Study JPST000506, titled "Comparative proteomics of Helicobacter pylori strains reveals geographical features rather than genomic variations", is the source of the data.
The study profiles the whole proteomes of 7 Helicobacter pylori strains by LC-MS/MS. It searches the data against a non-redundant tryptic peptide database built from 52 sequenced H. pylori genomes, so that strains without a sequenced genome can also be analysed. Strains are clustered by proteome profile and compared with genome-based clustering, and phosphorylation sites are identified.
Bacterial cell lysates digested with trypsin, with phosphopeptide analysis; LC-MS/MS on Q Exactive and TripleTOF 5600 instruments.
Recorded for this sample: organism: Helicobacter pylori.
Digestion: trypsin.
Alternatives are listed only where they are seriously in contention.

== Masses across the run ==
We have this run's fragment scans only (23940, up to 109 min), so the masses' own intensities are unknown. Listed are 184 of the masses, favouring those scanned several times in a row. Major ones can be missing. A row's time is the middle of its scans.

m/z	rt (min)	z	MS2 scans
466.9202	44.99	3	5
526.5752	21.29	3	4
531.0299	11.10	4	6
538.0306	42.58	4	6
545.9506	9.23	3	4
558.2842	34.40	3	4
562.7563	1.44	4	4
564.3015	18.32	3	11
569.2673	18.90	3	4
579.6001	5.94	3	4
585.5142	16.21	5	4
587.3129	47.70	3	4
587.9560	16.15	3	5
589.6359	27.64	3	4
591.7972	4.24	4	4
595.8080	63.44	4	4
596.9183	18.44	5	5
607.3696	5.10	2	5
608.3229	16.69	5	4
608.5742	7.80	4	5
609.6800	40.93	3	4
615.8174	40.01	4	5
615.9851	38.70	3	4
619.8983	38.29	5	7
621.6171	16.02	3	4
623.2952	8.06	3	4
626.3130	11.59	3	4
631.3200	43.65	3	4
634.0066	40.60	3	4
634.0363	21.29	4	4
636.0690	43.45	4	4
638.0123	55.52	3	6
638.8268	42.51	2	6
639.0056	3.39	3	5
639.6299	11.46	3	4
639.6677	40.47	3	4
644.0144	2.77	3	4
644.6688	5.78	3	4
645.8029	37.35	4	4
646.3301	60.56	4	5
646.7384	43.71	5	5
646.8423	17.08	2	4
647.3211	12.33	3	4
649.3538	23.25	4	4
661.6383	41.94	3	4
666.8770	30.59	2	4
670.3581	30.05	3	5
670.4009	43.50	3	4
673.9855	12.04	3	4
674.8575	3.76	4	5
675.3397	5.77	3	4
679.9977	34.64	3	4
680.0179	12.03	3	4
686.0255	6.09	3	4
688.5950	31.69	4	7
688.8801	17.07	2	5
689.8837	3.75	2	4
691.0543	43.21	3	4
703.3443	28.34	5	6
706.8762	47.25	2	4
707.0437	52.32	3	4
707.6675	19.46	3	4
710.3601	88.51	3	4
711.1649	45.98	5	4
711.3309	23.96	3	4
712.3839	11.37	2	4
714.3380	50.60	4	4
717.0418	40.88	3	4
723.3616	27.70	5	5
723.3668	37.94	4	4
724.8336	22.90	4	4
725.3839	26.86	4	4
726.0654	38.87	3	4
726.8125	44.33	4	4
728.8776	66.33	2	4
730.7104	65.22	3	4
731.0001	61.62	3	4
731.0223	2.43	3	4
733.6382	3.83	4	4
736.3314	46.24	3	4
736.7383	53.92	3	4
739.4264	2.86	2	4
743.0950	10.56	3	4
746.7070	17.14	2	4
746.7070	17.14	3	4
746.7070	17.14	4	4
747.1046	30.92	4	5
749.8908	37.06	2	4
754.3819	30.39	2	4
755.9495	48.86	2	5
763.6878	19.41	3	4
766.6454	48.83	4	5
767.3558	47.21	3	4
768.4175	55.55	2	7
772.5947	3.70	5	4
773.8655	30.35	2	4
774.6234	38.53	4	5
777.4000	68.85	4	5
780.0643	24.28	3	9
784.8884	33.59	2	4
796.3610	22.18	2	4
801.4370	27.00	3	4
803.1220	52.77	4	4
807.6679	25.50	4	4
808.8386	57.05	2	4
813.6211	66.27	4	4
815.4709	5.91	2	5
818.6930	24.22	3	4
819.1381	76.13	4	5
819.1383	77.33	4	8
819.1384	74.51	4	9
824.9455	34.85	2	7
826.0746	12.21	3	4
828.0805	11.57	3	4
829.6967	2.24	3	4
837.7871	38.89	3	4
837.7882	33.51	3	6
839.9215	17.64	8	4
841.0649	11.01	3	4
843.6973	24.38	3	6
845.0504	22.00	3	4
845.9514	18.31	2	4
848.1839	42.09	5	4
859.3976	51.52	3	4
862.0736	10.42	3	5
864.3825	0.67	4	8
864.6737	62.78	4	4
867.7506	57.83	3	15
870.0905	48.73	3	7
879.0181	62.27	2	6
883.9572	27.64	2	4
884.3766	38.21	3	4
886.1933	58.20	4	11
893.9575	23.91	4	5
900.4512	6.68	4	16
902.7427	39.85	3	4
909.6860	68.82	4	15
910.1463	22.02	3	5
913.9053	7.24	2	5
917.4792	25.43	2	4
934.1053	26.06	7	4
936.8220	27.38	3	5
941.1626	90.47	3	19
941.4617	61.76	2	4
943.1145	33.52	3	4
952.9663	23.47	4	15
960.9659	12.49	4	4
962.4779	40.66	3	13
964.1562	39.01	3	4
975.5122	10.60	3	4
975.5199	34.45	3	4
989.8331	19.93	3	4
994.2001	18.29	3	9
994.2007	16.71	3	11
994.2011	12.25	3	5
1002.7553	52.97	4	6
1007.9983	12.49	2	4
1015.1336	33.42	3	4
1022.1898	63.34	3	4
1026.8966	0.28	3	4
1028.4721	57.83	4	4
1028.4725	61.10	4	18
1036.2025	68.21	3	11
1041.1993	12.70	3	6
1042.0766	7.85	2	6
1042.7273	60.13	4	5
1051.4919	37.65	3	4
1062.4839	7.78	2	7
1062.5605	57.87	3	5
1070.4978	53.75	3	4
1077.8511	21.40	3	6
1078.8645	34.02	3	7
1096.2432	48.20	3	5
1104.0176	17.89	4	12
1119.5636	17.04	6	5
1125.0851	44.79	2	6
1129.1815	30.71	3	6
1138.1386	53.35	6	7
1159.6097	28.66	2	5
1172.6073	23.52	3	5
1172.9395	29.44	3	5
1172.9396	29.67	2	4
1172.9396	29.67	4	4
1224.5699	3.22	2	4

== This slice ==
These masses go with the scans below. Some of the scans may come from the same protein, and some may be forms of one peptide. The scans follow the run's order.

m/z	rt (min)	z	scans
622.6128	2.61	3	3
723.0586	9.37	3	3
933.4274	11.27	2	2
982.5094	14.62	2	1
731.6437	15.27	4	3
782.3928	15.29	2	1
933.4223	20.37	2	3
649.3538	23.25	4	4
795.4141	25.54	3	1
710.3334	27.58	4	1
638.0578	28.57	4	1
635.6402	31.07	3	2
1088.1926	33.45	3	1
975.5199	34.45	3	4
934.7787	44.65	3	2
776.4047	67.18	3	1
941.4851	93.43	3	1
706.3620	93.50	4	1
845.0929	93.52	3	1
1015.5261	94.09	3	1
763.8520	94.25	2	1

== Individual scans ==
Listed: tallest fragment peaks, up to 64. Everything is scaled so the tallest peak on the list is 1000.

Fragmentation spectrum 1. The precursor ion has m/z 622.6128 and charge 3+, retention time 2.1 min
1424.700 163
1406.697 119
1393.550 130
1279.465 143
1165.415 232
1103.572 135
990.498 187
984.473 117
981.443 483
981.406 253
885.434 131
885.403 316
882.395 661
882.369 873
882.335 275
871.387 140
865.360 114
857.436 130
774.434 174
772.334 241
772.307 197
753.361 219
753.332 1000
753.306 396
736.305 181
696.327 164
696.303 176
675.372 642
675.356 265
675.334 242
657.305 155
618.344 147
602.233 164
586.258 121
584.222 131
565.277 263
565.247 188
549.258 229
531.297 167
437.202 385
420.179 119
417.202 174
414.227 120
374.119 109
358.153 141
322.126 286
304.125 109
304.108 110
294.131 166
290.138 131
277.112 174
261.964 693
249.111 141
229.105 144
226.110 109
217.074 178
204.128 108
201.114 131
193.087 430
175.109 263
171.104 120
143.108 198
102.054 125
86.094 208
Labelled peaks: nothing assigned
Best candidate: unknown

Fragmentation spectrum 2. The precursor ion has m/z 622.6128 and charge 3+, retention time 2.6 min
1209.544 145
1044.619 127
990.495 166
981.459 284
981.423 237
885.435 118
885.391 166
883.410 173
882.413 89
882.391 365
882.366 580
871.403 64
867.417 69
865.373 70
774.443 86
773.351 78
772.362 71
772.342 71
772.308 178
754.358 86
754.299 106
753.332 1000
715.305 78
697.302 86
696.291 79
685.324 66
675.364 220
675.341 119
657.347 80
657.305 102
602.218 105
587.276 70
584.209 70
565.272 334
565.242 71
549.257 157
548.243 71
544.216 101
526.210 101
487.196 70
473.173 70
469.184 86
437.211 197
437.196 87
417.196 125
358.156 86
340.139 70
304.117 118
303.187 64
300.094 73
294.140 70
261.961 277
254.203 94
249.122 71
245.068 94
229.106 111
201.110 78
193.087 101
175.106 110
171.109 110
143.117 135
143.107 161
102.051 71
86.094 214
Labelled peaks: nothing assigned
Best candidate: no confident match

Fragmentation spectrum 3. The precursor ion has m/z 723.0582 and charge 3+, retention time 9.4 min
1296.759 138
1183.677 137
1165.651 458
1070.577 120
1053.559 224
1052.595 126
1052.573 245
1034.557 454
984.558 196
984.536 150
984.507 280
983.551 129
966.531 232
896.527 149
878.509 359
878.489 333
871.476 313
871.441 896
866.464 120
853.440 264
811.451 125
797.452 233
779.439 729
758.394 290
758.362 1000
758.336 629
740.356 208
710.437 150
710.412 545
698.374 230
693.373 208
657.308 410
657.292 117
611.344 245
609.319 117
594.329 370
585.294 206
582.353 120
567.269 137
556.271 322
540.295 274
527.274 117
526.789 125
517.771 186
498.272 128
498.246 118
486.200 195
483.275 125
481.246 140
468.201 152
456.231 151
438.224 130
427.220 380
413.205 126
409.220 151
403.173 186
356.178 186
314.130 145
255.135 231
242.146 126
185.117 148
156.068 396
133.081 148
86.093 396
Labelled peaks: y5 at 556.271, y6 +T at 657.308, y7 +T at 758.362, y8 +L at 871.441, y9 +L at 984.536, y17++ at 871.476, b6 at 611.344, b7 +V at 710.412, b8 +S at 797.452, b9 +V at 896.527, b10 +S at 983.551, b11 +S at 1070.577, b12 +L at 1183.677, b13 +L at 1296.759, y4-H2O at 409.220, y7-H2O at 740.356, y8-H2O at 853.440, y8-H2O++ at 427.220, b6-NH3 at 594.329, b8-H2O at 779.439, b9-H2O at 878.509, b10-NH3 at 966.531, b11-H2O at 1052.573, b11-NH3 at 1053.559, b12-H2O at 1165.651
Best candidate: IALQNAVSVSSLLLTTEATVH - 99%

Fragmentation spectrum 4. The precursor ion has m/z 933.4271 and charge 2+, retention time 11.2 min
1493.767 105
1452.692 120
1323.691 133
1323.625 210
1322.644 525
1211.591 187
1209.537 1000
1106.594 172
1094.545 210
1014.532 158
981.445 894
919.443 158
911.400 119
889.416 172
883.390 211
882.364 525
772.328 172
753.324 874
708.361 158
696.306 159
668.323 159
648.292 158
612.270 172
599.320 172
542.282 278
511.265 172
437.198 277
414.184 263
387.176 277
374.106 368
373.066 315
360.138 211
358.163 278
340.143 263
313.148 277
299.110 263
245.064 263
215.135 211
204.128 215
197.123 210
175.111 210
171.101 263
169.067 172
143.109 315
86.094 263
Labelled peaks: nothing assigned
Best candidate: no peptide assigned

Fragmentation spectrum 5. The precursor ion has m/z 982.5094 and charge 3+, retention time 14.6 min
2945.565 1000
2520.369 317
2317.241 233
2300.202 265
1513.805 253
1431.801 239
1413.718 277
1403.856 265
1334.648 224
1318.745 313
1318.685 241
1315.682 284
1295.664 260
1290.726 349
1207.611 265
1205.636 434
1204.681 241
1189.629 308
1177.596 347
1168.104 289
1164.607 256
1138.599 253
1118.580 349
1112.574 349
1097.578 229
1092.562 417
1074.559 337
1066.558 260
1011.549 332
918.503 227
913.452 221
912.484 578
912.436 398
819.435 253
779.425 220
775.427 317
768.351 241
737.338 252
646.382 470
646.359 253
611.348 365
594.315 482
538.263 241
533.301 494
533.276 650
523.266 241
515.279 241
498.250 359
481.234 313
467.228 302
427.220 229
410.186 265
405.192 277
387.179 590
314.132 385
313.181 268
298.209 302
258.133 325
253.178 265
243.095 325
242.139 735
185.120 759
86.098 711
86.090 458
Labelled peaks: nothing assigned
Best candidate: no peptide assigned

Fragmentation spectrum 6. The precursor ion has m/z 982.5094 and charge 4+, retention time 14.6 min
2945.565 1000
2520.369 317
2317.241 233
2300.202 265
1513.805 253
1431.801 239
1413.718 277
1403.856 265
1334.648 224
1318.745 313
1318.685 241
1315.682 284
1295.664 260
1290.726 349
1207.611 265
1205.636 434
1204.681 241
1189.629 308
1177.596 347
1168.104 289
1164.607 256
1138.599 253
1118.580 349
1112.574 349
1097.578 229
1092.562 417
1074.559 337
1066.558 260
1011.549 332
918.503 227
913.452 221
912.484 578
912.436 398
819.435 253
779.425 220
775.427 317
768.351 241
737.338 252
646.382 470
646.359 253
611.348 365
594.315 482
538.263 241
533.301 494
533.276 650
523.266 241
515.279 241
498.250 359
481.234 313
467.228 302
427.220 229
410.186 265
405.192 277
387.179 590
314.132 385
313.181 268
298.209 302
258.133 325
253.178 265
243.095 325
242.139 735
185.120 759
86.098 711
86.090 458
Labelled peaks: y8 at 918.503, y10 +SS at 1092.562, b12++ at 646.359, b22++ at 1204.681, y10-H2O at 1074.559, y10-NH3++ at 538.263, b23-NH3 at 2520.369, Imm-L/I at 86.098
Best candidate: DIVSFGFVKNIALHDNQLGLLIEIPSSSEETSAILR picked at isotope +1 - 40% / DIVSFGFVKNIALHDN[+0.9840]QLGLLIEIPSSSEETSAILR - 15%
Deamidation and a 13C precursor both add about 1 Da.

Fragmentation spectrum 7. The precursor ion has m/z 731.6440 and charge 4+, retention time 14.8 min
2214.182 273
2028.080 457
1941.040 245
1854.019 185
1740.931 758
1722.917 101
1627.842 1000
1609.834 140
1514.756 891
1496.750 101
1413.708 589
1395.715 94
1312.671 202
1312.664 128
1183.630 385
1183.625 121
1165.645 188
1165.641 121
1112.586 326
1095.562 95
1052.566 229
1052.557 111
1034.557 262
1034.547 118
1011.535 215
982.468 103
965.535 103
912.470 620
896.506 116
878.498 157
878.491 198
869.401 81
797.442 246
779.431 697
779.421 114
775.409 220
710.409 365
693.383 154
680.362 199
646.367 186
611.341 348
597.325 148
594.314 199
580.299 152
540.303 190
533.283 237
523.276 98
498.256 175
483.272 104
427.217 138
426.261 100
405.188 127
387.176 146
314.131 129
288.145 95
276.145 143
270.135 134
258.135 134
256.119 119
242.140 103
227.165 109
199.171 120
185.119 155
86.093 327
Relative to scan 3, this peptide measures about 756.39 Da heavier. The peaks in common include scan 3's b6, b7, b8 and b9. Shifted by that mass: scan 3's y5 to 1312.671 (y11 here), y6 to 1413.708 (y12 here), y7 to 1514.756 (y13 here), y8 to 1627.842 (y14 here), y9 to 1740.931 (y15 here).
Labelled peaks: y3 +EEK at 405.188, y4 +K at 533.283, y5 +I at 646.367, y6 +E at 775.409, y7 +H at 912.470, y8 +V at 1011.535, y9 +T at 1112.586, y10 +A at 1183.630, y11 +E at 1312.671, y12 +T at 1413.708, y13 +T at 1514.756, y14 +L at 1627.842, y15 +L at 1740.931, y16 +L at 1854.019, y17 +S at 1941.040, y18 +S at 2028.080, y20 +SV at 2214.182, b4 at 426.261, b5 +N at 540.303, b6 +A at 611.341, b7 +V at 710.409, b8 +S at 797.442, b9 +V at 896.506, y3-H2O at 387.176, y9-NH3 at 1095.562, y10-H2O at 1165.641, y12-H2O at 1395.715, y13-H2O at 1496.750, y14-H2O at 1609.834, y15-H2O at 1722.917, b5-NH3 at 523.276, b6-NH3 at 594.314, b7-NH3 at 693.383, b8-H2O at 779.431, b9-H2O at 878.498, b10-H2O at 965.535, b11-H2O at 1052.566, b12-H2O at 1165.645, Imm-L/I at 86.093
Best candidate: IALQNAVSVSSLLLTTEATVHEIKEEK - 99%

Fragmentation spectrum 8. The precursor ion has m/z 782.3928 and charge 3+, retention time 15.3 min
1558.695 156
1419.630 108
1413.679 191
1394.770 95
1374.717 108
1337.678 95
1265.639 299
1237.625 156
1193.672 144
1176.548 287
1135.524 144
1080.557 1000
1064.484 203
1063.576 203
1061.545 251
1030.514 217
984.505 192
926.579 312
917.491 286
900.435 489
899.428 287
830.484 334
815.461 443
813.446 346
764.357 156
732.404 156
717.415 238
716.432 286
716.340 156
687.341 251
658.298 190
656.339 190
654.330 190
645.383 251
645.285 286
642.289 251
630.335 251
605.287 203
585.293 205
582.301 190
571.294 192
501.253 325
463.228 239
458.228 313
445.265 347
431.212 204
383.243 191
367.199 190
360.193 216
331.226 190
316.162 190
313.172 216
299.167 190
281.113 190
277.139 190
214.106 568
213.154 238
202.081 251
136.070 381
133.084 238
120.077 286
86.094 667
Labelled peaks: y6 at 645.383, y7 +A at 716.432, y8 +N at 830.484, y9 +S at 917.491, y10 +Y at 1080.557, y11 +I at 1193.672, b12 at 1265.639, y8-NH3 at 813.446, y14-H2O at 1374.717, y19-NH3++ at 984.505, b10-NH3 at 1064.484, b11-NH3 at 1135.524, Imm-L/I at 86.094
Best candidate: VNFFATC[+57.0215]LGAAIYSNASLNAIK - 90%

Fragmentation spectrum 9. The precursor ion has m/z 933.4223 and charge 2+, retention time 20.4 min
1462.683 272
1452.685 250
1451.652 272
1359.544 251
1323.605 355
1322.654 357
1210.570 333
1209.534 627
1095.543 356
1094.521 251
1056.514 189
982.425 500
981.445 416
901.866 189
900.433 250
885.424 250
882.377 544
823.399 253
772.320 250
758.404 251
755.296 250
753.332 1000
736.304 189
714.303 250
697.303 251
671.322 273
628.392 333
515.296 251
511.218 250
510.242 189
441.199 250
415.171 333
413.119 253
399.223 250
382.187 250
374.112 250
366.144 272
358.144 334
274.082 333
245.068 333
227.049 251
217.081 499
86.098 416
Labelled peaks: nothing assigned
Best candidate: no confident match

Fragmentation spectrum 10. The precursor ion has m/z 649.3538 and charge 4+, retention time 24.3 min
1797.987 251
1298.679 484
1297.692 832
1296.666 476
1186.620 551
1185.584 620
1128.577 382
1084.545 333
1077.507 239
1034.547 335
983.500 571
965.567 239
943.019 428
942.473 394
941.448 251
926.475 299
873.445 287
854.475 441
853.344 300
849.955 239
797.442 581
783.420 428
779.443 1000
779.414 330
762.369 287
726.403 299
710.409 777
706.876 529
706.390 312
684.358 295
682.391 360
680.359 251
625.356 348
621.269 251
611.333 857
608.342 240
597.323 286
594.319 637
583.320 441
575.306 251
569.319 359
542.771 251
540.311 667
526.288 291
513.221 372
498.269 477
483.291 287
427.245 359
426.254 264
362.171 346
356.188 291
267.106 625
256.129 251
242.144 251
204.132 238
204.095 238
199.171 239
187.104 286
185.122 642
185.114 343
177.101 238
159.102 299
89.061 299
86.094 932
Labelled peaks: y1 +K[+57.0215] at 204.132, y4 +HEI at 583.320, y5 +V at 682.391, y6 +T at 783.420, y7 +A at 854.475, y8 +E at 983.500, y9 +T at 1084.545, y9++ at 542.771, y10 +T at 1185.584, y11 +L at 1298.679, y12++ +L at 706.390, y15++ +SSL at 849.955, y16 +V at 1797.987, y17++ +S at 943.019, b5 at 540.311, b7 +AV at 710.409, b8 +S at 797.442, y1-NH3 at 187.104, b6-NH3 at 594.319, b8-H2O at 779.443, internal-LQN at 356.188, Imm-L/I at 86.094
Best candidate: IALQNAVSVSSLLLTTEATVHEIK[+57.0215] - 45% / IALQNAVSVSSLLLTTE[+57.0215]ATVHEIK - 25%
The peaks do not settle the modification site.

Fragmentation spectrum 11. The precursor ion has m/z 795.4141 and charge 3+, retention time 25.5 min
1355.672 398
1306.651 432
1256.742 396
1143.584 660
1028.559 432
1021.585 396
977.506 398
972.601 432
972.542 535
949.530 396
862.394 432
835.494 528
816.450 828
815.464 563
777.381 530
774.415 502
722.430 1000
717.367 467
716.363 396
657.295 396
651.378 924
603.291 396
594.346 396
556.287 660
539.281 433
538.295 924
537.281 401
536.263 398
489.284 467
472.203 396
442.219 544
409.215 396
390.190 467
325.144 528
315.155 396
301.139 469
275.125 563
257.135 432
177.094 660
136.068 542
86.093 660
Labelled peaks: y6 at 717.367, y7 +V at 816.450, y9 +GV at 972.542, b5 at 538.295, b6 +I at 651.378, b7 +A at 722.430, b8 +I at 835.494, b9 +N at 949.530, b13 at 1355.672, y5-NH3++ at 301.139, internal-NEVE at 472.203
Best candidate: [+57.0215]-APLAQIAINAGYDGGVVVNEVEK - 35%

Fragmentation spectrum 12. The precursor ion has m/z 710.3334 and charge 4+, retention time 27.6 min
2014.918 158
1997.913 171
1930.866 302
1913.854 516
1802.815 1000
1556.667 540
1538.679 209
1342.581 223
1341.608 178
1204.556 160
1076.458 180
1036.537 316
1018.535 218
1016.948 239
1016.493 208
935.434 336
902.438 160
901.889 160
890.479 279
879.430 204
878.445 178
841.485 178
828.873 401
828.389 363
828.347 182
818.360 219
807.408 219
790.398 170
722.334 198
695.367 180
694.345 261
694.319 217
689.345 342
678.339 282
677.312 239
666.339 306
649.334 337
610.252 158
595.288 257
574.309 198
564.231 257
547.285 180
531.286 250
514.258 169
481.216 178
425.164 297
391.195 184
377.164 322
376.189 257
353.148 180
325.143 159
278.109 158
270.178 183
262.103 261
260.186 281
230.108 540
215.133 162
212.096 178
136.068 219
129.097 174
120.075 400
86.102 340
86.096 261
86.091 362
Labelled peaks: y5 at 574.309, y6 +D at 689.345, y9 +EEE at 1076.458, y10 +Q at 1204.556, y11 +H at 1341.608, y13 +NT at 1556.667, y14++ +V at 828.389, y15 +F at 1802.815, y15++ at 901.889, y16 +Q at 1930.866, b3 +VGI at 270.178, b5 +FN at 531.286, b6 +Y at 694.345, b9 +ITQ at 1036.537, y13-H2O at 1538.679, y16-NH3 at 1913.854, y17-NH3 at 2014.918, b5-NH3 at 514.258, b6-NH3 at 677.312, b7-NH3 at 790.398, b8-H2O at 890.479, b9-H2O at 1018.535, internal-NYI at 391.195, Imm-L/I at 86.096
Best candidate: VGIFNYITQFVNTHQEEEDENALK - 99%

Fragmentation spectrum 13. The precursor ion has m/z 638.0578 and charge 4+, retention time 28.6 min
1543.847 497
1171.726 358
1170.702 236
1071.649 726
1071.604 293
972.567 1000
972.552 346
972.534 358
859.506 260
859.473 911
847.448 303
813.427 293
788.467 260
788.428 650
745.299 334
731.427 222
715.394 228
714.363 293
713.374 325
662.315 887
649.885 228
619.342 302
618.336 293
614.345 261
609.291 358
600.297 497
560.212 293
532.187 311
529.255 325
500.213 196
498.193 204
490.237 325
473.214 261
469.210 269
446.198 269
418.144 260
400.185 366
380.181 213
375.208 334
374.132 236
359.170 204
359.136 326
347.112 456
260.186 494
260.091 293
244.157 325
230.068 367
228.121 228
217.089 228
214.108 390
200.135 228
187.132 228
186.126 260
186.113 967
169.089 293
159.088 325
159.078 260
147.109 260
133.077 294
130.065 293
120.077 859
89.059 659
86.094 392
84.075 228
Labelled peaks: y5 at 618.336, y6 +I at 731.427, y7 +G at 788.467, y8 +A at 859.473, y9 +L at 972.567, y10 +V at 1071.649, y11 +V at 1170.702, y12++ +Q at 649.885, y13++ +M at 715.394, y15 +GG at 1543.847, b6 at 745.299, y4-NH3 at 473.214, a2 at 186.126, internal-MQV at 359.170, Imm-L/I at 86.094, Imm-W at 159.088
Best candidate: NVWC[+57.0215]ANFNGGMQVVLAGIKDDLK - 99%

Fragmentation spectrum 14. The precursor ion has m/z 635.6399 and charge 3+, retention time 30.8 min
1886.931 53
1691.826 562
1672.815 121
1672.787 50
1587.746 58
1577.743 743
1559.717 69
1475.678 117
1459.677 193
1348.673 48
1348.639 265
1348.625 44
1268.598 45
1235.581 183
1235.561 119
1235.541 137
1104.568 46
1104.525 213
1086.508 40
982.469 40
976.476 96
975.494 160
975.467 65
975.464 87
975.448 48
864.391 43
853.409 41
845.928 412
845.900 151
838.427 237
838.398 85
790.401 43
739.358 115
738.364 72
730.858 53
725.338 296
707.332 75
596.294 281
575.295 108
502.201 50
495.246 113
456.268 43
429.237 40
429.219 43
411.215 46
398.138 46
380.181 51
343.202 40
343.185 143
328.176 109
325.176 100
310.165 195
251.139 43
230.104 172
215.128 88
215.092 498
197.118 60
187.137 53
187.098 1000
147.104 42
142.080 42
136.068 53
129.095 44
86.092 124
Labelled peaks: y5 at 596.294, y6 +E at 725.338, y7 +L at 838.427, y8 +H at 975.494, y9 +E at 1104.525, y10 +M at 1235.581, y11 +L at 1348.673, y13 +TQ at 1577.743, y14++ +L at 845.928, b4 at 429.237, y6-H2O at 707.332, y9-H2O at 1086.508, y12-NH3 at 1459.677, y14-H2O at 1672.815
Best candidate: DVLTQLMEHLETGQYK - 75%

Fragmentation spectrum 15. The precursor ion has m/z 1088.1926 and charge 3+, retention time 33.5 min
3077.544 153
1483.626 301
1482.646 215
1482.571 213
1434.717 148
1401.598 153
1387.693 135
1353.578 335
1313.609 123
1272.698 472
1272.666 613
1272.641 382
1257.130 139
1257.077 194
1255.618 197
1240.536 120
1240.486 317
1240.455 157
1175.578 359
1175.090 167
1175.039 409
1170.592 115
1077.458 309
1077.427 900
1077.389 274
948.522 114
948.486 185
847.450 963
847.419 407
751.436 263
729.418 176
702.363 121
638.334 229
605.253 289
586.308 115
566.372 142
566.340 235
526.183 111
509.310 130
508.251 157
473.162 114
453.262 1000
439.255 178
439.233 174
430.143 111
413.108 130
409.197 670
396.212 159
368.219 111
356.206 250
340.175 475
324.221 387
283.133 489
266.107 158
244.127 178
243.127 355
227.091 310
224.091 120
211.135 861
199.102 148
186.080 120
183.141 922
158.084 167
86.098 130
Labelled peaks: y7 at 847.450, y8 +T at 948.486, y11 +PNL at 1272.698, y12 +D at 1387.693, y20++ at 1175.039, y26 at 3077.544, b5 at 509.310, b7 +EL at 751.436, y2-H2O at 244.127, Imm-L/I at 86.098
Best candidate: NAPILELYPEMDGRFEDPNLTPLEVFDK - 90%

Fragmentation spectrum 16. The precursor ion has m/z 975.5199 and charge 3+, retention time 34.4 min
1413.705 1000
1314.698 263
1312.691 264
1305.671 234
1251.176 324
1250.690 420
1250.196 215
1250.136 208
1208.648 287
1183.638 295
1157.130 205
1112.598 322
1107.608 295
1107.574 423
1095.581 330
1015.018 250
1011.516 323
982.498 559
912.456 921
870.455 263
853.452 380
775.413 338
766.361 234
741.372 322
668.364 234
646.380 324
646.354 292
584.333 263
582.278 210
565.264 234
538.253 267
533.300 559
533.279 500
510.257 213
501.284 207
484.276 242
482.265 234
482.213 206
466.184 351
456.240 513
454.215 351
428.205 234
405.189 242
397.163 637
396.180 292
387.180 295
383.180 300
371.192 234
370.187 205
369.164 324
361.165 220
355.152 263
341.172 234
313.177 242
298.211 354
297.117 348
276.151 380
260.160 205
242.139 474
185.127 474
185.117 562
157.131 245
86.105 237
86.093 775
Labelled peaks: y2 +EK at 276.151, y4 +KE at 533.300, y5 +I at 646.380, y6 +E at 775.413, y9 +TVH at 1112.598, y10 +A at 1183.638, y11 +E at 1312.691, y12 +T at 1413.705, y20++ at 1107.608, y21++ +V at 1157.130, b2 +IA at 185.127, b3 +L at 298.211, y3-H2O at 387.180, y9-NH3 at 1095.581, a2 at 157.131
Best candidate: IALQNAVSVSSLLLTTEATVHEIKEEK picked at isotope +1 - 70% / IALQN[+0.9840]AVSVSSLLLTTEATVHEIKEEK - 15% / IALQ[+0.9840]NAVSVSSLLLTTEATVHEIKEEK - 5%

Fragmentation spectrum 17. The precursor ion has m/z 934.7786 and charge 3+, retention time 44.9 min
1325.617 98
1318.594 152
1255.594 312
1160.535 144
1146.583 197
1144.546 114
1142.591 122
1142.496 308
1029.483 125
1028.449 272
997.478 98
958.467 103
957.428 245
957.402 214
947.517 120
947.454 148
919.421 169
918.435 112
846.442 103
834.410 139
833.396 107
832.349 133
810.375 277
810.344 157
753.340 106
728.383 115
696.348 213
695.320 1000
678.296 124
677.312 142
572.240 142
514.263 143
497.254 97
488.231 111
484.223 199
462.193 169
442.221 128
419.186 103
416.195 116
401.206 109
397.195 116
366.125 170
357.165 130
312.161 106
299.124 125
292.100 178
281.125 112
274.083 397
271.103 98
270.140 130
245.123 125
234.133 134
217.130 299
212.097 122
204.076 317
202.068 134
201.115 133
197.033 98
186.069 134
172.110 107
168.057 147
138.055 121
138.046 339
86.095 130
Labelled peaks: y7 at 810.375, y8 +F at 957.428, y9 +A at 1028.449, y10 +N at 1142.496, y11 +L at 1255.594, b8 at 834.410, b11 +IAQ at 1146.583, y6-H2O at 677.312, y12-NH3 at 1325.617, b5-H2O at 514.263, Imm-L/I at 86.095
Best candidate: MLSSLSSQIAQISNSLNAFDPNSYSK - 40%

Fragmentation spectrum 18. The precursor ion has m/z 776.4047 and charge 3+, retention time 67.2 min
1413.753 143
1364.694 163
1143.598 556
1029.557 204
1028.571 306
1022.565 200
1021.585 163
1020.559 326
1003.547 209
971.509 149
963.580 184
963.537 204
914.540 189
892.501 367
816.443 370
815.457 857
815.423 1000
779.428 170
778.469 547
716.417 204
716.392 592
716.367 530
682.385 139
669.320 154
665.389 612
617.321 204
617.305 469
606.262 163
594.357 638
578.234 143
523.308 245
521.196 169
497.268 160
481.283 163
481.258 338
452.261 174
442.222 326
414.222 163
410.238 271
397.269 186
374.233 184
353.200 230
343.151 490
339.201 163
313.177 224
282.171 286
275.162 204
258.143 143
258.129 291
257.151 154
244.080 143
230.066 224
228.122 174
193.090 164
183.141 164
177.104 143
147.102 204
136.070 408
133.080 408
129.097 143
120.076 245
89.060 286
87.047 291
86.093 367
Labelled peaks: y3 +VQK at 374.233, y5 +NE at 617.321, y6 +V at 716.392, y7 +V at 815.457, y8 +V at 914.540, y10 +GG at 1028.571, y11 +D at 1143.598, b5 at 481.283, b6 +I at 594.357, b7 +A at 665.389, b8 +I at 778.469, b10 +NA at 963.580, y2-NH3 at 258.143, b11-NH3 at 1003.547, internal-PLAQ at 410.238
Best candidate: APLAQIAINAGYDGGVVVNEVQK picked at isotope +1 - 90%

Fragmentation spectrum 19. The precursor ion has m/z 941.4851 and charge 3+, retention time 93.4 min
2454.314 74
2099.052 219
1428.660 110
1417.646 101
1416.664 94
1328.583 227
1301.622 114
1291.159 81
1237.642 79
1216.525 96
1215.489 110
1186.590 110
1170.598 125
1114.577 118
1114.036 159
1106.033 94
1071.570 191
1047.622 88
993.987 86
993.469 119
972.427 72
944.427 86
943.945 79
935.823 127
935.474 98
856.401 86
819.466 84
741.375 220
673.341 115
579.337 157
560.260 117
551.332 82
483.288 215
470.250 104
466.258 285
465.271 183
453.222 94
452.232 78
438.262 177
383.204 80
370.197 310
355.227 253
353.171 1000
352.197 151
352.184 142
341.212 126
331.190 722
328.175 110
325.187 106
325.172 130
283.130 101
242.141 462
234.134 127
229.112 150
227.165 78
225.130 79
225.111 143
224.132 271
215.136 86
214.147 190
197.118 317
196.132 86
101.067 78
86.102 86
Labelled peaks: y3 +PSK at 331.190, y5 +ND at 560.260, y6 +I at 673.341, y9 +ERL at 1071.570, y10 +D at 1186.590, y11 +D at 1301.622, y12 +D at 1416.664, y16++ at 943.945, y17++ +V at 993.469, y18 +L at 2099.052, y19++ +Q at 1114.036, y20++ +I at 1170.598, y22++ +QL at 1291.159, b4 at 483.288, y6-H2O++ at 328.175, b3-H2O at 352.197, b4-H2O at 465.271, b4-NH3 at 466.258, b5-NH3 at 579.337, b9-H2O at 1047.622, b21-H2O++ at 1237.642, precursor-H2O+++ at 935.474, precursor-NH3+++ at 935.823
Best candidate: QLQLIQLVEVLEDDDERLINDPSK - 99%

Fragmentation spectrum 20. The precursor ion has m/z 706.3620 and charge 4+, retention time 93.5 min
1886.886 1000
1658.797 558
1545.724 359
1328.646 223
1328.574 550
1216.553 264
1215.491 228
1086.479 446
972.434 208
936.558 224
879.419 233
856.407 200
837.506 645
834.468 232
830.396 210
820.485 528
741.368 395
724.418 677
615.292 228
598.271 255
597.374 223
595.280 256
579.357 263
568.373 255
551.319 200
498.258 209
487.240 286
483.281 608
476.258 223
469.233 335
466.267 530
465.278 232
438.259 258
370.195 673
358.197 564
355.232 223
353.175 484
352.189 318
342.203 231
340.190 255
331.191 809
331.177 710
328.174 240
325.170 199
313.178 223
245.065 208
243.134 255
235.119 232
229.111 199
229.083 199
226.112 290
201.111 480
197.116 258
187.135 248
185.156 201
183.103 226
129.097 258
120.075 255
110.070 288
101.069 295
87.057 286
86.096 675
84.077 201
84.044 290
Labelled peaks: y3 +PSK at 331.191, y13 at 1545.724, y14 +L at 1658.797, y15++ +V at 879.419, y16 +E at 1886.886, b4 at 483.281, b6 +IQ at 724.418, b7 +L at 837.506, y3-H2O at 313.178, y6-H2O++ at 328.174, b3-H2O at 352.189, b3-NH3 at 353.175, b4-H2O at 465.278, b4-NH3 at 466.267, b5-NH3 at 579.357, b7-NH3 at 820.485, a1 at 101.069, internal-LQL at 355.232, Imm-E-H2O at 84.044, Imm-L/I at 86.096
Best candidate: QLQLIQLVEVLEDDDERLINDPSK - 90%

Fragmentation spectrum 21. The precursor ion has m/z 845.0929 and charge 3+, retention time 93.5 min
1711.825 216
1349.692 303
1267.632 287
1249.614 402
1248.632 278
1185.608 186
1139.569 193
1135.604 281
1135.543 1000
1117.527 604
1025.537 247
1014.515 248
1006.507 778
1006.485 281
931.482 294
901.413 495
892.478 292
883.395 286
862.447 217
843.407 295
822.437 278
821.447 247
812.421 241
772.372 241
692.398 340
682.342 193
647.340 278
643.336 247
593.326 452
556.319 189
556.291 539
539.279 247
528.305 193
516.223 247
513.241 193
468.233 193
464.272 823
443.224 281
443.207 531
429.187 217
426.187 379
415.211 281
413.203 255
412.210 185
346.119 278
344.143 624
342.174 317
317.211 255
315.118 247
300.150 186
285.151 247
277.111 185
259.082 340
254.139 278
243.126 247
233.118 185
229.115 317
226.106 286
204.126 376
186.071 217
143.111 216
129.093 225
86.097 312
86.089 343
Labelled peaks: y5 at 593.326, y6 +V at 692.398, y7 +E at 821.447, y8 +A at 892.478, y9 +N at 1006.507, y10 +E at 1135.543, y11 +L at 1248.632, y12 +T at 1349.692, b5 at 443.224, b6 +I at 556.319, b7 +S at 643.336, b8 +E at 772.372, b9 +E at 901.413, b10 +L at 1014.515, b6-NH3 at 539.279, b13-H2O at 1267.632, internal-GGQV at 342.174, Imm-L/I at 86.097
Best candidate: TGGQVISEELGLTLENAEVEFLGK - 99%

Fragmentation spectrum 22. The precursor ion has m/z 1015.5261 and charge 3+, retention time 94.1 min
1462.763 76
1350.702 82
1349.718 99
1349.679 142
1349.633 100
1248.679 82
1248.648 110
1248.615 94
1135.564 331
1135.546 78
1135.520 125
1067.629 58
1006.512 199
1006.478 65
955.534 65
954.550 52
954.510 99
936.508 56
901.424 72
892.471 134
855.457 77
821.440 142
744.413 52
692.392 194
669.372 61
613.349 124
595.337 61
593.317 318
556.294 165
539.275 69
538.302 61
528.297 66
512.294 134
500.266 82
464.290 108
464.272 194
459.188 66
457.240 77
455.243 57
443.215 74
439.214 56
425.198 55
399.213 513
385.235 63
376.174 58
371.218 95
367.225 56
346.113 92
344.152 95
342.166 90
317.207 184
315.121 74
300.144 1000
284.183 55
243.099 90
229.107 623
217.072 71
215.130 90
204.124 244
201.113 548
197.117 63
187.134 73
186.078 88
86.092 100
Relative to scan 21, the neutral mass is about 511.30 Da heavier. Recurring here: scan 21's y5, y6, y7, y8, y9, y10, y11 and y12. Moved by the same mass: that scan's b5 to 954.510 (b10 here), b6 to 1067.629 (b11 here).
Labelled peaks: y4 at 464.290, y5 +E at 593.317, y6 +V at 692.392, y7 +E at 821.440, y8 +A at 892.471, y9 +N at 1006.512, y10 +E at 1135.564, y11 +L at 1248.648, y12 +T at 1349.679, y13 +L at 1462.763, b4 at 399.213, b6 +LT at 613.349, b9 +GGQ at 855.457, b10 +V at 954.510, b11 +I at 1067.629, b6-H2O at 595.337, b10-H2O at 936.508, internal-TGGQ at 344.152
Best candidate: DIAVLTGGQVISEELGLTLENAEVEFLGK - 90%

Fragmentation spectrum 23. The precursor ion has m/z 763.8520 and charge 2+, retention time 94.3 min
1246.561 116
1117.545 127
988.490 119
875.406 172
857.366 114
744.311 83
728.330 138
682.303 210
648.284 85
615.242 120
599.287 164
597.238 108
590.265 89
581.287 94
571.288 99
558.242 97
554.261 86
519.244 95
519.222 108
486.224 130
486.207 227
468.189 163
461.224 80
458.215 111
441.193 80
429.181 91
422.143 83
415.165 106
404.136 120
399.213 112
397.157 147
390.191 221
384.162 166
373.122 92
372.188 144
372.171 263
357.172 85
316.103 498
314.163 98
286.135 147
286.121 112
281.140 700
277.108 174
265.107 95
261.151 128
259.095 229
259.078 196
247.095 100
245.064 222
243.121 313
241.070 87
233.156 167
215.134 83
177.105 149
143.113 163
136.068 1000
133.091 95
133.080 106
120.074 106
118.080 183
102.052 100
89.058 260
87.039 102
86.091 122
Labelled peaks: b3 +GLD at 286.135, b5 +EA at 486.224, b6 +I at 599.287, b7 +E at 728.330, b8 +F at 875.406, b9 +L at 988.490, b10 +E at 1117.545, b11 +E at 1246.561, b6-H2O at 581.287
Best candidate: GLDEAIEFLEEYV - 90%

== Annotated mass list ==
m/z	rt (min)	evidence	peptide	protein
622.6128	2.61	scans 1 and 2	unknown	-
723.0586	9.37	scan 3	IALQNAVSVSSLLLTTEATVH	groEL
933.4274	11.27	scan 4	unknown	-
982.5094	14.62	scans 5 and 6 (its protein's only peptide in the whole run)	DIVSFGFVKNIALHDNQLGLLIEIPSSSEETSAILR picked at isotope +1 (only a guess)	Iron-sulfur cluster carrier protein (A0A7K1NY86), if the peptide is right (rests on one peptide)
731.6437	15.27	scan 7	IALQNAVSVSSLLLTTEATVHEIKEEK	groEL
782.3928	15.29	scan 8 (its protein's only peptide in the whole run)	VNFFATC[+57.0215]LGAAIYSNASLNAIK	(Fe-S)-binding protein (A0A0J8H7M9) (rests on one peptide)
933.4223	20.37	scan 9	unknown	-
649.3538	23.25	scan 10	IALQNAVSVSSLLLTTEATVHEIK[+57.0215] (only a guess)	groEL, if the peptide is right
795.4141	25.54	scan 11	[+57.0215]-APLAQIAINAGYDGGVVVNEVEK (only a guess)	groEL, if the peptide is right
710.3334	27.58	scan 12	VGIFNYITQFVNTHQEEEDENALK	a variant or close relative of L-glutamate gamma-semialdehyde dehydrogenase (A0A6F8ESG6)
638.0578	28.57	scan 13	NVWC[+57.0215]ANFNGGMQVVLAGIKDDLK	fabD
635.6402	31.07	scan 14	DVLTQLMEHLETGQYK (uncertain)	-
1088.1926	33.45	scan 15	NAPILELYPEMDGRFEDPNLTPLEVFDK	L-glutamate gamma-semialdehyde dehydrogenase (A0A6F8ESG6)
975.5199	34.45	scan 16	IALQNAVSVSSLLLTTEATVHEIKEEK picked at isotope +1 (modification uncertain)	groEL
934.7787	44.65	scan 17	MLSSLSSQIAQISNSLNAFDPNSYSK (only a guess)	-
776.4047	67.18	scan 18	APLAQIAINAGYDGGVVVNEVQK picked at isotope +1	a variant or close relative of groEL
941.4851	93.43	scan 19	QLQLIQLVEVLEDDDERLINDPSK	a variant or close relative of nusA
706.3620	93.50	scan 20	QLQLIQLVEVLEDDDERLINDPSK	a variant or close relative of nusA
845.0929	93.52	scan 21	TGGQVISEELGLTLENAEVEFLGK	a variant or close relative of groEL
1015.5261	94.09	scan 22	DIAVLTGGQVISEELGLTLENAEVEFLGK	a variant or close relative of groEL
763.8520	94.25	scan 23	GLDEAIEFLEEYV	fabD

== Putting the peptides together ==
- Scans 3, 7, 16, 18, 21 and 22: 5 peptides of Chaperonin GroEL (groEL, P42383) or of its close relatives. Scans 10 and 11 may belong here too.
- Scans 12 and 15: 2 peptides of L-glutamate gamma-semialdehyde dehydrogenase (A0A6F8ESG6) or of its close relatives.
- Scans 13 and 23: 2 peptides of Malonyl CoA-acyl carrier protein transacylase (fabD, A0A2T6VMS5). These scans cover residues 152-174 and 297-309 of its 309 residues.